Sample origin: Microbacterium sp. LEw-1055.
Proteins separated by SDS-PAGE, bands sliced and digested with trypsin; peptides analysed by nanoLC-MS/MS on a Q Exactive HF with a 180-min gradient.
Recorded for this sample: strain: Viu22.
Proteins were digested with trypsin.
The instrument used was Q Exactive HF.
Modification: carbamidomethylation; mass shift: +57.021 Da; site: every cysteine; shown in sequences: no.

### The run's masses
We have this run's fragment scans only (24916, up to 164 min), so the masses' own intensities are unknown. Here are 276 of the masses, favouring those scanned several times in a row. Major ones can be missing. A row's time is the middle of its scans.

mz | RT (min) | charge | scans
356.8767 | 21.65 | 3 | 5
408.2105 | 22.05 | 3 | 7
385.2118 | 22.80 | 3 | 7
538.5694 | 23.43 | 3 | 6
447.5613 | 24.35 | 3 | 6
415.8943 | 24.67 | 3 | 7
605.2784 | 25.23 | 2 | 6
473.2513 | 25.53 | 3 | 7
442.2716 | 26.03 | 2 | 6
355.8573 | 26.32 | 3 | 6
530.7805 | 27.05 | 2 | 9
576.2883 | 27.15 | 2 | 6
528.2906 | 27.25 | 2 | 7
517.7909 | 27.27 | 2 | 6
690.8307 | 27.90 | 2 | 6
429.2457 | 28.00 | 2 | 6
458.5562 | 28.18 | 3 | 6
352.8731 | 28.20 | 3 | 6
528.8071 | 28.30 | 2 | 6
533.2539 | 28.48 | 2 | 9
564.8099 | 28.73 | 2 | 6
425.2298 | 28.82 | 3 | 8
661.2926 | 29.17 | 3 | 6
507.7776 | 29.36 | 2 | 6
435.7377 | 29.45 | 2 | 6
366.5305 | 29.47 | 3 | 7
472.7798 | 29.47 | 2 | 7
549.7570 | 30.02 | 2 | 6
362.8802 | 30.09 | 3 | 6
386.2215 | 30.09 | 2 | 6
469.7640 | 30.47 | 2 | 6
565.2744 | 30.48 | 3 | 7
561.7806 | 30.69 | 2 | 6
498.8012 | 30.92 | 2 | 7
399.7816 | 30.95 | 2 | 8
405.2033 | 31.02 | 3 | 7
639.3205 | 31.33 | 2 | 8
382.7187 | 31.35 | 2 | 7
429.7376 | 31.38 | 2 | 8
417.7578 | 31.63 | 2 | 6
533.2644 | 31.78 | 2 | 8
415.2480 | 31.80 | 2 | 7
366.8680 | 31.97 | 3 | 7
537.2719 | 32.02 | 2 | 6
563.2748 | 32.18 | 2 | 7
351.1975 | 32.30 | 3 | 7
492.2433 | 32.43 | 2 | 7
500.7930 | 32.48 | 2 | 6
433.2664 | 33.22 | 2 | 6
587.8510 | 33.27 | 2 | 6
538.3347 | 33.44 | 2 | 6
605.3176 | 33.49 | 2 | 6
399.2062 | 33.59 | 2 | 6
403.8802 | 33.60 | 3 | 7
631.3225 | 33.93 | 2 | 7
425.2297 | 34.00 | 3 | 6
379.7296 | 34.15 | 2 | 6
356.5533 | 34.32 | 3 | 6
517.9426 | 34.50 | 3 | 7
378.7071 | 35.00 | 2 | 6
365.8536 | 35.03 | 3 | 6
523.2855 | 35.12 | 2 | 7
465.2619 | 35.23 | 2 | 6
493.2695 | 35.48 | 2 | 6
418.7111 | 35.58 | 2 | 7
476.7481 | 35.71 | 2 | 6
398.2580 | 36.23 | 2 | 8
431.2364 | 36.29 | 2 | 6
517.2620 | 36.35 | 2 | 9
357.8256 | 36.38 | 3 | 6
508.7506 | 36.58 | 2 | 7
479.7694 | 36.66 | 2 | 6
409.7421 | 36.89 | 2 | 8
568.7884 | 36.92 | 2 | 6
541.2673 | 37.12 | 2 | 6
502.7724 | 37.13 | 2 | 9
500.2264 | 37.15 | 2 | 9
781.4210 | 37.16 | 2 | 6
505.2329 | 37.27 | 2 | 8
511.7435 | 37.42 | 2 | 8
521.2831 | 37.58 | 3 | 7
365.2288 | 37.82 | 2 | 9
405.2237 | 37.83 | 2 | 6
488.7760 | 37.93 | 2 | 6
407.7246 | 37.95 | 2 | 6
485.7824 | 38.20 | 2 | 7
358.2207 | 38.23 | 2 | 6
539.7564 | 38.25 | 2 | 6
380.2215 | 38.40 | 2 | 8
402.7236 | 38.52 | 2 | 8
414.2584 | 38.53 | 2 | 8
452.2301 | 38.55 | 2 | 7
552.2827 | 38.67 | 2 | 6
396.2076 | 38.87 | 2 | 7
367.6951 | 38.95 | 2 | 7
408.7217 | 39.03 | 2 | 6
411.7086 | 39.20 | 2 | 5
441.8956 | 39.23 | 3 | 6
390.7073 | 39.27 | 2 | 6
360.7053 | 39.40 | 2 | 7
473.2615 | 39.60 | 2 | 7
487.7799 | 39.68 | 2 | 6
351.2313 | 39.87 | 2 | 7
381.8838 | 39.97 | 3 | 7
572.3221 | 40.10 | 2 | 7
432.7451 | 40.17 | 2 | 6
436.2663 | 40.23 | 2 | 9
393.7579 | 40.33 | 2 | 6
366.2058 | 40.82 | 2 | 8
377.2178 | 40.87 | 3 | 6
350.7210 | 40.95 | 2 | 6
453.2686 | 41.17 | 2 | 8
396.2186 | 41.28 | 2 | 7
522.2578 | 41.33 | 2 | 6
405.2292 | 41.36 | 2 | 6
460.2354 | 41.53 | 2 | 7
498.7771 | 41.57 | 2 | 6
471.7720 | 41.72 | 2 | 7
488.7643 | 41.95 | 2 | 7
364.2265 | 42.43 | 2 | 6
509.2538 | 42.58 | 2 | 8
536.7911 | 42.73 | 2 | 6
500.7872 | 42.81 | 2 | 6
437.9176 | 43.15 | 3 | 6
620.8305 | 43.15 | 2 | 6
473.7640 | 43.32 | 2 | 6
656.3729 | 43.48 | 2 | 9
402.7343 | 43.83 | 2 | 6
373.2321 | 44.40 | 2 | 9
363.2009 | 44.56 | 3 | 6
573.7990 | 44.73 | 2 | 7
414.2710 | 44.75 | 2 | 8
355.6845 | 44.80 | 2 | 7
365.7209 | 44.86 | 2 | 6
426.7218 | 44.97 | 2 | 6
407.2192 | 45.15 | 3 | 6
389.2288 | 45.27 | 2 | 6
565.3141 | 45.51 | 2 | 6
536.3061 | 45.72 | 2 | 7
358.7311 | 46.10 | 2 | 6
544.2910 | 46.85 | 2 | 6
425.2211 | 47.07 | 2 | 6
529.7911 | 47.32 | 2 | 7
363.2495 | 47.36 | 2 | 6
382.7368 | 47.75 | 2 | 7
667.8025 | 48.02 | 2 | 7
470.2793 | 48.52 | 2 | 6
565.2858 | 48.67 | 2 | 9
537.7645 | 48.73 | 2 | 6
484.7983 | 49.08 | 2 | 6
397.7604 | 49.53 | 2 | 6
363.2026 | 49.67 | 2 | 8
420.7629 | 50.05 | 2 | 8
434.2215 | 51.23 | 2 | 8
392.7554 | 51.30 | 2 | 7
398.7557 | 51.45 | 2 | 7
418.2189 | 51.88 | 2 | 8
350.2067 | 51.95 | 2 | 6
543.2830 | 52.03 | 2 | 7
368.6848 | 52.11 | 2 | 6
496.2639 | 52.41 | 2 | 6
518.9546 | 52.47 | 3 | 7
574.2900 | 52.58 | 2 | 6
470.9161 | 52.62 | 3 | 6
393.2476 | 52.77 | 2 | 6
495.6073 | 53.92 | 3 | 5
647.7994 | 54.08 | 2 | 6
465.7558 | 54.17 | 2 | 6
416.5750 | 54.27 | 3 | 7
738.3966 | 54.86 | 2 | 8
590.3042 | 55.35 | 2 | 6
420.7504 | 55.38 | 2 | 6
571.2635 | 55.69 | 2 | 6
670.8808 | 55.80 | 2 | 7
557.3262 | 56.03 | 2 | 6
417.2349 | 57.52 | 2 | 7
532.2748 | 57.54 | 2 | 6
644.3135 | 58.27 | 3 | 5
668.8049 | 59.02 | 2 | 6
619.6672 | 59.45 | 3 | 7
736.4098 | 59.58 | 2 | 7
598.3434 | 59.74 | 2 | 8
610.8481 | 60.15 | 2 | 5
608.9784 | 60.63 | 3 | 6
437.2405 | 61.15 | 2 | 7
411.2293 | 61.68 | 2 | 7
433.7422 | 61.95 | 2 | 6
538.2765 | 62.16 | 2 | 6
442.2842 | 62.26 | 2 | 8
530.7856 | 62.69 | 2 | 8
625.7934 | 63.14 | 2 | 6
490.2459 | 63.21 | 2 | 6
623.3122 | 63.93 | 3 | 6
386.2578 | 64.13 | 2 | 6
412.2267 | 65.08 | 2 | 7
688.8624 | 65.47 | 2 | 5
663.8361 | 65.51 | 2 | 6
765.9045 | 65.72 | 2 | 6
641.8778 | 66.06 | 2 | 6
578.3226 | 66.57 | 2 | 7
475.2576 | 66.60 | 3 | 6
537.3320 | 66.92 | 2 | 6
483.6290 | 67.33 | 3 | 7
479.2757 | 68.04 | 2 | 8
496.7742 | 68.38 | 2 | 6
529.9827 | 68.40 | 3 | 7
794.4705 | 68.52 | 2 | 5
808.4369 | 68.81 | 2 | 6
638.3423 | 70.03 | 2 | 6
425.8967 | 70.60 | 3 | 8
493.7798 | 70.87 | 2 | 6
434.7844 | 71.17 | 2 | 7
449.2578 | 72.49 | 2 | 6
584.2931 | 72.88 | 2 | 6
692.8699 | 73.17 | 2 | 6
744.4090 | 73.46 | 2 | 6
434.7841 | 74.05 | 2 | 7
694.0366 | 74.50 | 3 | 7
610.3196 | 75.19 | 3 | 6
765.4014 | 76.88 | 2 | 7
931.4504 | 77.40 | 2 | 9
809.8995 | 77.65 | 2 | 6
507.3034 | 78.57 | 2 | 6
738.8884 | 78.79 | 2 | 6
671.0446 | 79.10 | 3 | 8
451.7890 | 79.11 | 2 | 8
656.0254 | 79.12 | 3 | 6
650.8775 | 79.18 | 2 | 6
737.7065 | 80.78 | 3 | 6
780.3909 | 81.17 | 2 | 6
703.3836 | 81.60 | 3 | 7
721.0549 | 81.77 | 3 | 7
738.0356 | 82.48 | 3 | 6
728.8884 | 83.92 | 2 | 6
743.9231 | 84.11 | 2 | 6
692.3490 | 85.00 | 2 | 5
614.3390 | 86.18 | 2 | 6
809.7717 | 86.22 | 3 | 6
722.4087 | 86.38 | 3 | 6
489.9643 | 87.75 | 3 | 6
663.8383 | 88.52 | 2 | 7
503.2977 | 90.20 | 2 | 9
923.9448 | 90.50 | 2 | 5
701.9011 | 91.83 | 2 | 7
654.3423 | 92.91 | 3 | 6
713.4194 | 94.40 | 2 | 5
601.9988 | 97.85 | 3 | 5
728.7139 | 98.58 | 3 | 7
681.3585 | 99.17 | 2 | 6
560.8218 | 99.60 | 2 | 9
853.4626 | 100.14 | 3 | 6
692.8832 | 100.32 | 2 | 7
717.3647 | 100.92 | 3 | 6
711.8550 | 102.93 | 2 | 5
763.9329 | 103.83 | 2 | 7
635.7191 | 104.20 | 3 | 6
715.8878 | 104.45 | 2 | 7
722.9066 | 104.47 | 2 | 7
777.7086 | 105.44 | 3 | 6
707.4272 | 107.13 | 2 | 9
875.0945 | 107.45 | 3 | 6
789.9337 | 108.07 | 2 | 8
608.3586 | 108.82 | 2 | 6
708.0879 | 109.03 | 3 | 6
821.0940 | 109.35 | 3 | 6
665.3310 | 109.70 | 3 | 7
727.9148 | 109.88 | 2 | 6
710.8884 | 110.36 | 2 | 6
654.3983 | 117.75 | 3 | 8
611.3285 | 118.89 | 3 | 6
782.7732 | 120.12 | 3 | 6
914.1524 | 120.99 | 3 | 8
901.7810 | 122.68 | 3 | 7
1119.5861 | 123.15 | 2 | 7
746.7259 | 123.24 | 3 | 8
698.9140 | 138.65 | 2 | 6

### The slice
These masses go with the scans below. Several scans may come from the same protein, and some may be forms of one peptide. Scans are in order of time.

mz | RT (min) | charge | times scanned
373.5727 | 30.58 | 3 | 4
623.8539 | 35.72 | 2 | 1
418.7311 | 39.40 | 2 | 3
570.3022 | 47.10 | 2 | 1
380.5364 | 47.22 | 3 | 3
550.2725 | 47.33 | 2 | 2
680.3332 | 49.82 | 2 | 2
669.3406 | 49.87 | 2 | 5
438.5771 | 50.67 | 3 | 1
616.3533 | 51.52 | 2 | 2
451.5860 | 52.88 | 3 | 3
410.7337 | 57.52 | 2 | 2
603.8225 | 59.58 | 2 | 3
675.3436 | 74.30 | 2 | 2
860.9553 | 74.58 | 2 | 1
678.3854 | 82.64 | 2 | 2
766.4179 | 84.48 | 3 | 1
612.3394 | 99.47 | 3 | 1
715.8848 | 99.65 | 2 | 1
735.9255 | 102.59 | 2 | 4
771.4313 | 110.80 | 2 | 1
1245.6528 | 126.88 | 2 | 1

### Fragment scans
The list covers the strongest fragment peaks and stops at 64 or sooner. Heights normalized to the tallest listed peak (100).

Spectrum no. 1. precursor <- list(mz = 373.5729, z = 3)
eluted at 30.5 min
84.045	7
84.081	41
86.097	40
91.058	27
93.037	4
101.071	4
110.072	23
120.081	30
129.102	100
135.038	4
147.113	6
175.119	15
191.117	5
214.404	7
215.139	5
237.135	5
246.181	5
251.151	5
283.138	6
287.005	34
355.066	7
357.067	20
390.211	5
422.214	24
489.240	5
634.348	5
Identified fragments: nothing assigned
Plausible peptides: unknown

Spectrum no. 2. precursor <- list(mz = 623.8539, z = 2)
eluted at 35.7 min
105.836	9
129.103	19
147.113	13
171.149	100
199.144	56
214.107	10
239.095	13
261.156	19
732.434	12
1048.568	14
Identified fragments:
- 147.11: y1 +K
- 261.16: y2 +N
- 1048.57: y10
- 199.14: b2 +VV
- 129.10: y1-H2O
- 171.15: a2
Plausible peptides:
* VVTTNSATLVNK - 90%

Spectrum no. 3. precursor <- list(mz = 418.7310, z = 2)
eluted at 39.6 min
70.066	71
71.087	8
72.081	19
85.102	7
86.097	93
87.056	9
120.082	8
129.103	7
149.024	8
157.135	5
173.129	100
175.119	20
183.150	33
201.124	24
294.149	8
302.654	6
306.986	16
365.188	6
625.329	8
Identified fragments:
- 294.15: y2 +M[+15.9949]K
- 365.19: y3 +A
- 201.12: b2 +SL
- 129.10: y1-H2O
- 173.13: a2
- 86.10: immonium L/I
Plausible peptides:
* SLLSAAM[+15.9949]K - 90%

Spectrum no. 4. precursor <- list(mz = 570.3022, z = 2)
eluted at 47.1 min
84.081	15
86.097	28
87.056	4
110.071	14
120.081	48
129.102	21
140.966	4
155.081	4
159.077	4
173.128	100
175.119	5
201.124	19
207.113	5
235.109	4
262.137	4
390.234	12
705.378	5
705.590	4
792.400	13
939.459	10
Identified fragments:
- 262.14: y2 +DK
- 390.23: y3 +K
- 705.38: y6 +DSI
- 792.40: y7 +S
- 201.12: b2 +SI
- 129.10: y1-H2O
- 173.13: a2
- 207.11: internal FS-CO
- 235.11: internal FS
- 84.08: immonium K-NH3
- 86.10: immonium L/I
- 120.08: immonium F
Plausible peptides:
* SIFSDSIKDK - 90%
* SIYADSIKDK - 5%

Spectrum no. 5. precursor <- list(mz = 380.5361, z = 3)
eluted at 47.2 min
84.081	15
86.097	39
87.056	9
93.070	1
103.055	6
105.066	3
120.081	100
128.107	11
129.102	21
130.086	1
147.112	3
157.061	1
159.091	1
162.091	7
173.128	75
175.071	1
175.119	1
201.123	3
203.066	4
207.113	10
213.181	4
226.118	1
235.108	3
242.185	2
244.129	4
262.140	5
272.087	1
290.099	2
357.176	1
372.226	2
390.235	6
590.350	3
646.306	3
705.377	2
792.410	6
Same neutral mass as scan 4, at another charge and at about the same time. Recurring here: that scan's b2, y2, y3, y6 and y7.
Identified fragments:
- 147.11: y1 +K
- 262.14: y2 +D
- 390.24: y3 +K
- 590.35: y5 +SI
- 705.38: y6 +D
- 792.41: y7 +S
- 201.12: b2 +SI
- 129.10: y1-H2O
- 130.09: y1-NH3
- 244.13: y2-H2O
- 372.23: y3-H2O
- 173.13: a2
- 175.07: internal SD-CO
- 203.07: internal SD
- 207.11: internal FS-CO
- 235.11: internal FS
- 242.19: internal IK
- 272.09: internal SDS-H2O
- 290.10: internal SDS
- 84.08: immonium K-NH3
- 86.10: immonium L/I
- 120.08: immonium F
Plausible peptides:
* SIFSDSIKDK - 95%

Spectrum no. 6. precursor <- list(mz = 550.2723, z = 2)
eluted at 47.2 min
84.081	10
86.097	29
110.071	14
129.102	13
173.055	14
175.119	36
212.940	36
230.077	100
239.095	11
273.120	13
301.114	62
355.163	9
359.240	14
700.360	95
Identified fragments:
- 175.12: y1 +R
- 359.24: y3 +AL
- 700.36: y6 +PED
- 173.06: b2 +DG
- 230.08: b3 +G
- 301.11: b4 +A
- 273.12: a4
- 86.10: immonium L/I
Plausible peptides:
* DGGAVPEDALR - 99%

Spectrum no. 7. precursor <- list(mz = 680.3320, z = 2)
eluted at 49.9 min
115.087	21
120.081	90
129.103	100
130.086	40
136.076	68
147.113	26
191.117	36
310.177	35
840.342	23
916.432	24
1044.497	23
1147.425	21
Identified fragments:
- 147.11: y1 +K
- 310.18: y2 +Y
- 916.43: y8
- 1044.50: y9 +Q
- 840.34: b8
- 129.10: y1-H2O
- 130.09: y1-NH3
- 191.12: a2
- 120.08: immonium F
- 136.08: immonium Y
Plausible peptides:
* FAPQSASEPIYK with a sodium ion in place of a proton (+21.982 Da); the site is not settled - 40%

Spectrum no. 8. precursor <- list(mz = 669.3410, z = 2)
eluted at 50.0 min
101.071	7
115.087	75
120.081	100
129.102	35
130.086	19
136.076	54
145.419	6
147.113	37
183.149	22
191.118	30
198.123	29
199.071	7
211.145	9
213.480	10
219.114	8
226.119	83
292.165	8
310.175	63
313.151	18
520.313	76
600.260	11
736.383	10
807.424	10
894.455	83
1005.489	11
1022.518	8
Identified fragments:
- 147.11: y1 +K
- 310.18: y2 +Y
- 520.31: y4 +PI
- 736.38: y6 +SE
- 807.42: y7 +A
- 894.46: y8 +S
- 1022.52: y9 +Q
- 219.11: b2 +FA
- 129.10: y1-H2O
- 130.09: y1-NH3
- 292.17: y2-H2O
- 1005.49: y9-NH3
- 191.12: a2
- 183.15: internal PI-CO
- 198.12: internal PQ-CO
- 211.15: internal PI
- 226.12: internal PQ
- 313.15: internal PQS
- 600.26: internal PQSASE
- 101.07: immonium Q
- 120.08: immonium F
- 136.08: immonium Y
Plausible peptides:
* FAPQSASEPIYK - 99%

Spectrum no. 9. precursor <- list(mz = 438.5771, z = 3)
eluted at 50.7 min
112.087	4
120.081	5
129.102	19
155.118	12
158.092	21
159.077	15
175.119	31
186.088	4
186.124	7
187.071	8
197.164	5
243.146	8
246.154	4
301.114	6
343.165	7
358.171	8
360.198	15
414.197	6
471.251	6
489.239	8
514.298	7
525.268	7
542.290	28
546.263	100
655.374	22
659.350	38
Identified fragments:
- 175.12: y1 +R
- 246.15: y2 +A
- 360.20: y3 +N
- 489.24: y4 +E
- 546.26: y5 +G
- 659.35: y6 +L
- 243.15: b2 +KN
- 358.17: b3 +D
- 471.25: b4 +L
- 542.29: b5 +A
- 655.37: b6 +I
- 158.09: y1-NH3
- 525.27: b5-NH3
- 514.30: a5
- 159.08: internal GE-CO
- 186.09: internal NA
- 187.07: internal GE
- 301.11: internal GEN
- 414.20: internal NDLA
- 112.09: immonium R-NH3
Plausible peptides:
* KNDLAILGENAR - 99%

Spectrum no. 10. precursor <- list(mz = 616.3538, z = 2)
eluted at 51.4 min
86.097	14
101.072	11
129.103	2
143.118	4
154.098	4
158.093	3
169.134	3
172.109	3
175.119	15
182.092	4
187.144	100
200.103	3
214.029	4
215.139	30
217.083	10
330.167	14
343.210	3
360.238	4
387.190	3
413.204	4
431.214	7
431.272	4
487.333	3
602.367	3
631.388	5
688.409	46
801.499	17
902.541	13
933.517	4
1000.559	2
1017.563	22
Identified fragments:
- 175.12: y1 +R
- 360.24: y3 +GK
- 431.27: y4 +A
- 631.39: y6 +SL
- 688.41: y7 +G
- 801.50: y8 +L
- 902.54: y9 +T
- 1017.56: y10 +D
- 215.14: b2 +TL
- 330.17: b3 +D
- 431.21: b4 +T
- 158.09: y1-NH3
- 343.21: y3-NH3
- 413.20: b4-H2O
- 187.14: a2
- 217.08: internal DT
- 387.19: internal DTLG
- 86.10: immonium L/I
Plausible peptides:
* TLDTLGSLAGKR - 99%

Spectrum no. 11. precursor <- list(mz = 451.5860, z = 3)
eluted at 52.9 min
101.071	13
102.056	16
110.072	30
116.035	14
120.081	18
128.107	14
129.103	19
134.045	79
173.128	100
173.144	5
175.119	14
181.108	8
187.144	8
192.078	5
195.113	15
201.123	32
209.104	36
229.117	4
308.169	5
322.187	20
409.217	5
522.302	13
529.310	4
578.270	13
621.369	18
Identified fragments:
- 134.05: y1 +D
- 201.12: b2 +TV
- 409.22: b4 +AH
- 522.30: b5 +L
- 621.37: b6 +V
- 116.04: y1-H2O
- 229.12: y2-H2O
- 173.13: a2
- 181.11: internal AH-CO
- 209.10: internal AH
- 308.17: internal VAH
- 322.19: internal AHL
- 102.06: immonium E
- 110.07: immonium H
Plausible peptides:
* TVAHLVKVEEID - 90%

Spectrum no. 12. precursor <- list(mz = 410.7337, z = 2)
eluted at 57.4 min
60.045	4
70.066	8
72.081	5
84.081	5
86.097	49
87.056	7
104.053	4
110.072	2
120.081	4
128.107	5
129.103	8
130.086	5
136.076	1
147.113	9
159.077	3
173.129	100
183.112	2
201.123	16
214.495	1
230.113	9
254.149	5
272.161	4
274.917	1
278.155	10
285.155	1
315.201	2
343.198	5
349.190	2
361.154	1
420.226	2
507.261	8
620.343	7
Against scan 3, this peptide measures about 15.99 Da lighter. Shared peaks include that scan's b2. Moved by the same mass: scan 3's y2 to 278.16, y3 to 349.19.
Identified fragments:
- 147.11: y1 +K
- 278.16: y2 +M
- 349.19: y3 +A
- 420.23: y4 +A
- 507.26: y5 +S
- 620.34: y6 +L
- 201.12: b2 +SL
- 129.10: y1-H2O
- 130.09: y1-NH3
- 183.11: b2-H2O
- 60.05: a1
- 173.13: a2
- 159.08: internal SA
- 230.11: internal SAA
- 254.15: internal LSA-H2O
- 272.16: internal LSA
- 343.20: internal LSAA
- 361.15: internal SAAM
- 84.08: immonium K-NH3
- 86.10: immonium L/I
- 104.05: immonium M
Plausible peptides:
* SLLSAAMK - 99%

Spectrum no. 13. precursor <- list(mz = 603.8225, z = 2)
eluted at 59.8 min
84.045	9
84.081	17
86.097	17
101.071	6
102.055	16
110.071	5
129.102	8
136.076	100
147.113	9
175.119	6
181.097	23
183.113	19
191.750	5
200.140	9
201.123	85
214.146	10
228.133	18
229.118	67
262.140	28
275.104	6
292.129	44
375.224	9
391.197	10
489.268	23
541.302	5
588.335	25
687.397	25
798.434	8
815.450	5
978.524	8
Identified fragments:
- 147.11: y1 +K
- 262.14: y2 +D
- 375.22: y3 +L
- 489.27: y4 +N
- 588.34: y5 +V
- 687.40: y6 +V
- 978.52: y8 +YQ
- 229.12: b2 +VE
- 129.10: y1-H2O
- 798.43: y7-NH3
- 201.12: a2
- 200.14: internal QV-CO
- 228.13: internal QV
- 292.13: internal YQ
- 391.20: internal YQV
- 84.05: immonium E-H2O
- 84.08: immonium K-NH3
- 86.10: immonium L/I
- 101.07: immonium Q
- 102.06: immonium E
- 136.08: immonium Y
Plausible peptides:
* VEYQVVNLDK - 99%

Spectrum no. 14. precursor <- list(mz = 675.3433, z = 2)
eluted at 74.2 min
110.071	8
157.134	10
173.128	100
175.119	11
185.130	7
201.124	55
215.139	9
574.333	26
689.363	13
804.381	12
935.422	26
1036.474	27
Identified fragments:
- 175.12: y1 +R
- 574.33: y5
- 689.36: y6 +D
- 804.38: y7 +D
- 935.42: y8 +M
- 1036.47: y9 +T
- 201.12: b2 +SL
- 173.13: a2
- 215.14: internal LT
Plausible peptides:
* SLLTMDDAQLSR - 99%

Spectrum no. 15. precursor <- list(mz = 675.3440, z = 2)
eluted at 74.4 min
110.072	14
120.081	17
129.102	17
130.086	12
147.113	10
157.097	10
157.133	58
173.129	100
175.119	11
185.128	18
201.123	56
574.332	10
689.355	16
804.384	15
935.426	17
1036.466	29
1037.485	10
Same precursor as scan 14 and at about the same time. The peaks in common include scan 14's b2, y1, y5, y6, y7, y8 and y9.
Identified fragments:
- 175.12: y1 +R
- 574.33: y5
- 689.36: y6 +D
- 804.38: y7 +D
- 935.43: y8 +M
- 1036.47: y9 +T
- 201.12: b2 +SL
- 173.13: a2
Plausible peptides:
* SLLTMDDAQLSR - 90%

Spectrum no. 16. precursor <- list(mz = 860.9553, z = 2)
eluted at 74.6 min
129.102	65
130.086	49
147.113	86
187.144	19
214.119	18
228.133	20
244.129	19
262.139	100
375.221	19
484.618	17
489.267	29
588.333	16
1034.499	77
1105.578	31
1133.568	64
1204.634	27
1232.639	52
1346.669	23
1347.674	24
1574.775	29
Against scan 13, this peptide measures about 514.27 Da heavier. The peaks in common include scan 13's y1, y2, y3, y4 and y5.
Identified fragments:
- 147.11: y1 +K
- 262.14: y2 +D
- 375.22: y3 +L
- 489.27: y4 +N
- 588.33: y5 +V
- 1034.50: b8
- 1133.57: b9 +V
- 1232.64: b10 +V
- 1346.67: b11 +N
- 1574.78: b13 +LD
- 129.10: y1-H2O
- 130.09: y1-NH3
- 244.13: y2-H2O
- 1105.58: a9
- 214.12: internal VN
- 228.13: internal QV
- 1347.67: b11 iso1
Plausible peptides:
* NPFRVEYQVVNLDK - 90%

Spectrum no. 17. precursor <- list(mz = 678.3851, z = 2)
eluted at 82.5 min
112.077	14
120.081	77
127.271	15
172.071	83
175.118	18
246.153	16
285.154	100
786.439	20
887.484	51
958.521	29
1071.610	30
Identified fragments:
- 175.12: y1 +R
- 786.44: y8
- 887.48: y9 +T
- 958.52: y10 +A
- 1071.61: y11 +L
- 172.07: b2 +NG
- 285.15: b3 +I
Plausible peptides:
* NGILATGVLAAAER - 90%

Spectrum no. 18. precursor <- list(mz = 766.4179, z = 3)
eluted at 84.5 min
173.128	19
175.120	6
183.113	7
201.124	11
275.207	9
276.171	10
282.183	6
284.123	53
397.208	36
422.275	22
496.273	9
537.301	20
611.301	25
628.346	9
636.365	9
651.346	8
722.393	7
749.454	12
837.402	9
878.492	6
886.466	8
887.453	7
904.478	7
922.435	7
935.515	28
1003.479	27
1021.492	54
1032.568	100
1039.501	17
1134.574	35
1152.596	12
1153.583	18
Identified fragments:
- 275.21: y2 +KK
- 422.28: y3 +F
- 537.30: y4 +D
- 636.37: y5 +V
- 749.45: y6 +L
- 878.49: y7 +E
- 935.52: y8 +G
- 1032.57: y9 +P
- 201.12: b2 +VT
- 651.35: b6
- 837.40: b8 +AD
- 1039.50: b10 +TT
- 1152.60: b11 +L
- 183.11: b2-H2O
- 282.18: b3-H2O
- 496.27: b5-H2O
- 1021.49: b10-H2O
- 1134.57: b11-H2O
- 173.13: a2
- 276.17: internal FK
- 284.12: internal PGE
- 397.21: internal LPGE
- 611.30: internal PGELVD
Plausible peptides:
* VTVVDHADTTLLPGELVDFKK - 99%

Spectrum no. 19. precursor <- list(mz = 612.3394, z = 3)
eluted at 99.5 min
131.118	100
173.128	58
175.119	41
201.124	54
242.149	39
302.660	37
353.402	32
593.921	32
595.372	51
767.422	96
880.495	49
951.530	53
Identified fragments:
- 175.12: y1 +R
- 595.37: y5
- 767.42: y7 +GD
- 880.50: y8 +L
- 951.53: y9 +A
- 242.15: b2 +LQ
- 173.13: internal SL-CO
- 201.12: internal SL
Plausible peptides:
* LQSLVDDLALGDAVHLR - 90%

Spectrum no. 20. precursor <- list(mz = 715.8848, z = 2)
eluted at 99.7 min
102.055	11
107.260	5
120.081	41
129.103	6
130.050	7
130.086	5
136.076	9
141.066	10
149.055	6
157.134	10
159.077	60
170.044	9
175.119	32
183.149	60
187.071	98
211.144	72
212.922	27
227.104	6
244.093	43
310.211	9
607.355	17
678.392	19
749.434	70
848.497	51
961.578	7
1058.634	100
Identified fragments:
- 175.12: y1 +R
- 607.36: y5
- 678.39: y6 +A
- 749.43: y7 +A
- 848.50: y8 +V
- 961.58: y9 +L
- 1058.63: y10 +P
- 187.07: b2 +DA
- 244.09: b3 +G
- 159.08: a2
- 183.15: internal PL-CO
- 211.14: internal PL
- 227.10: internal EP
- 310.21: internal PLV
- 102.06: immonium E
- 120.08: immonium F
Plausible peptides:
* DAGEPLVAASVVFR - 99%

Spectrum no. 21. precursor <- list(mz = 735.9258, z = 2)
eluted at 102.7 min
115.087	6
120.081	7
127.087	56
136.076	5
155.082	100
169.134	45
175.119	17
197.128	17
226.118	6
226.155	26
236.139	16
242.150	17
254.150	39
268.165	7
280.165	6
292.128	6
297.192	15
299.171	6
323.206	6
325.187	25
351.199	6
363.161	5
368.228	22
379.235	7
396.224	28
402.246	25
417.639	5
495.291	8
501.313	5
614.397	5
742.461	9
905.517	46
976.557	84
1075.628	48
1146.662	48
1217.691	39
Identified fragments:
- 175.12: y1 +R
- 402.25: y4 +GGL
- 501.31: y5 +V
- 614.40: y6 +L
- 742.46: y7 +Q
- 905.52: y8 +Y
- 976.56: y9 +A
- 1075.63: y10 +V
- 1146.66: y11 +A
- 1217.69: y12 +A
- 155.08: b2 +GP
- 254.15: b3 +V
- 325.19: b4 +A
- 396.22: b5 +A
- 495.29: b6 +V
- 236.14: b3-H2O
- 127.09: a2
- 226.16: a3
- 297.19: a4
- 368.23: a5
- 169.13: internal PV-CO
- 197.13: internal PV
- 242.15: internal QL
- 268.17: internal PVA
- 292.13: internal YQ
- 136.08: immonium Y
Plausible peptides:
* GPVAAVAYQLVGGLR - 99%

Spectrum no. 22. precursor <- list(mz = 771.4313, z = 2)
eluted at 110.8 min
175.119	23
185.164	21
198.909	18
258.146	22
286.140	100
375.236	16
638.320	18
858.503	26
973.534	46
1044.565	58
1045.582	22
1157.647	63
Identified fragments:
- 175.12: y1 +R
- 375.24: y3 +SL
- 858.50: y8
- 973.53: y9 +D
- 1044.57: y10 +A
- 1157.65: y11 +L
- 286.14: b3 +DGI
- 258.15: a3
Plausible peptides:
* DGIVLADGLAIESLR - 99%

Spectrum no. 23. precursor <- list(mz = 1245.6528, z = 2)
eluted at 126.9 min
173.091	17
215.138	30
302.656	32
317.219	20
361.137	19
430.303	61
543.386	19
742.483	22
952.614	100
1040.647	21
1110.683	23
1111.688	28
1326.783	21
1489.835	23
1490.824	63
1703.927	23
Identified fragments:
- 317.22: y3 +GLK
- 430.30: y4 +L
- 543.39: y5 +I
- 742.48: y8 +GAA
- 952.61: y10 +PL
- 1110.68: y12 +AS
- 1326.78: y14 +SE
- 1489.84: y15 +Y
- 1703.93: y17 +DV
- 215.14: a2
- 173.09: internal AT
- 361.14: internal TGSD
- 1111.69: y12 iso1
Plausible peptides:
* EIATGSDLDVYSEASPLGAAILGLK - 90%

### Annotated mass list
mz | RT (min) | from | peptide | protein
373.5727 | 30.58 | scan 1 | unlabelled | -
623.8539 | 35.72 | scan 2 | VVTTNSATLVNK | dxr
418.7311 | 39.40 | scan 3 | SLLSAAM[+15.9949]K | -
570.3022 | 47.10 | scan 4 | SIFSDSIKDK | -
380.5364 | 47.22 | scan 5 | SIFSDSIKDK | -
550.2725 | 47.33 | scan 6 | DGGAVPEDALR | -
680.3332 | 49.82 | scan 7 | FAPQSASEPIYK with a sodium ion in place of a proton (+21.982 Da) (unlocalised) (only a guess) | -
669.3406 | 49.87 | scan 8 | FAPQSASEPIYK | -
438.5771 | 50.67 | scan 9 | KNDLAILGENAR | -
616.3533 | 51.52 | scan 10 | TLDTLGSLAGKR | -
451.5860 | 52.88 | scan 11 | TVAHLVKVEEID | rpmD
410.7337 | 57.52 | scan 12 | SLLSAAMK | -
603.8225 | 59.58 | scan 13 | VEYQVVNLDK | rplO
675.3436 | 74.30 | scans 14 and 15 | SLLTMDDAQLSR | -
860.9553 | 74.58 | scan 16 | NPFRVEYQVVNLDK | rplO
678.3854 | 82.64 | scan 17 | NGILATGVLAAAER | -
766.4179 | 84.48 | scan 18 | VTVVDHADTTLLPGELVDFKK | -
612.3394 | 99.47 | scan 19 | LQSLVDDLALGDAVHLR | -
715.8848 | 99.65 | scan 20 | DAGEPLVAASVVFR | -
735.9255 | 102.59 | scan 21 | GPVAAVAYQLVGGLR | -
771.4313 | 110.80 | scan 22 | DGIVLADGLAIESLR | -
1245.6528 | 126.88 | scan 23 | EIATGSDLDVYSEASPLGAAILGLK | -

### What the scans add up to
- Scans 13 and 16: 2 peptides of Large ribosomal subunit protein uL15 (rplO, A0A4Y3QFX1, Microbacterium testaceum). These scans cover residues 101-114 of its 177 residues.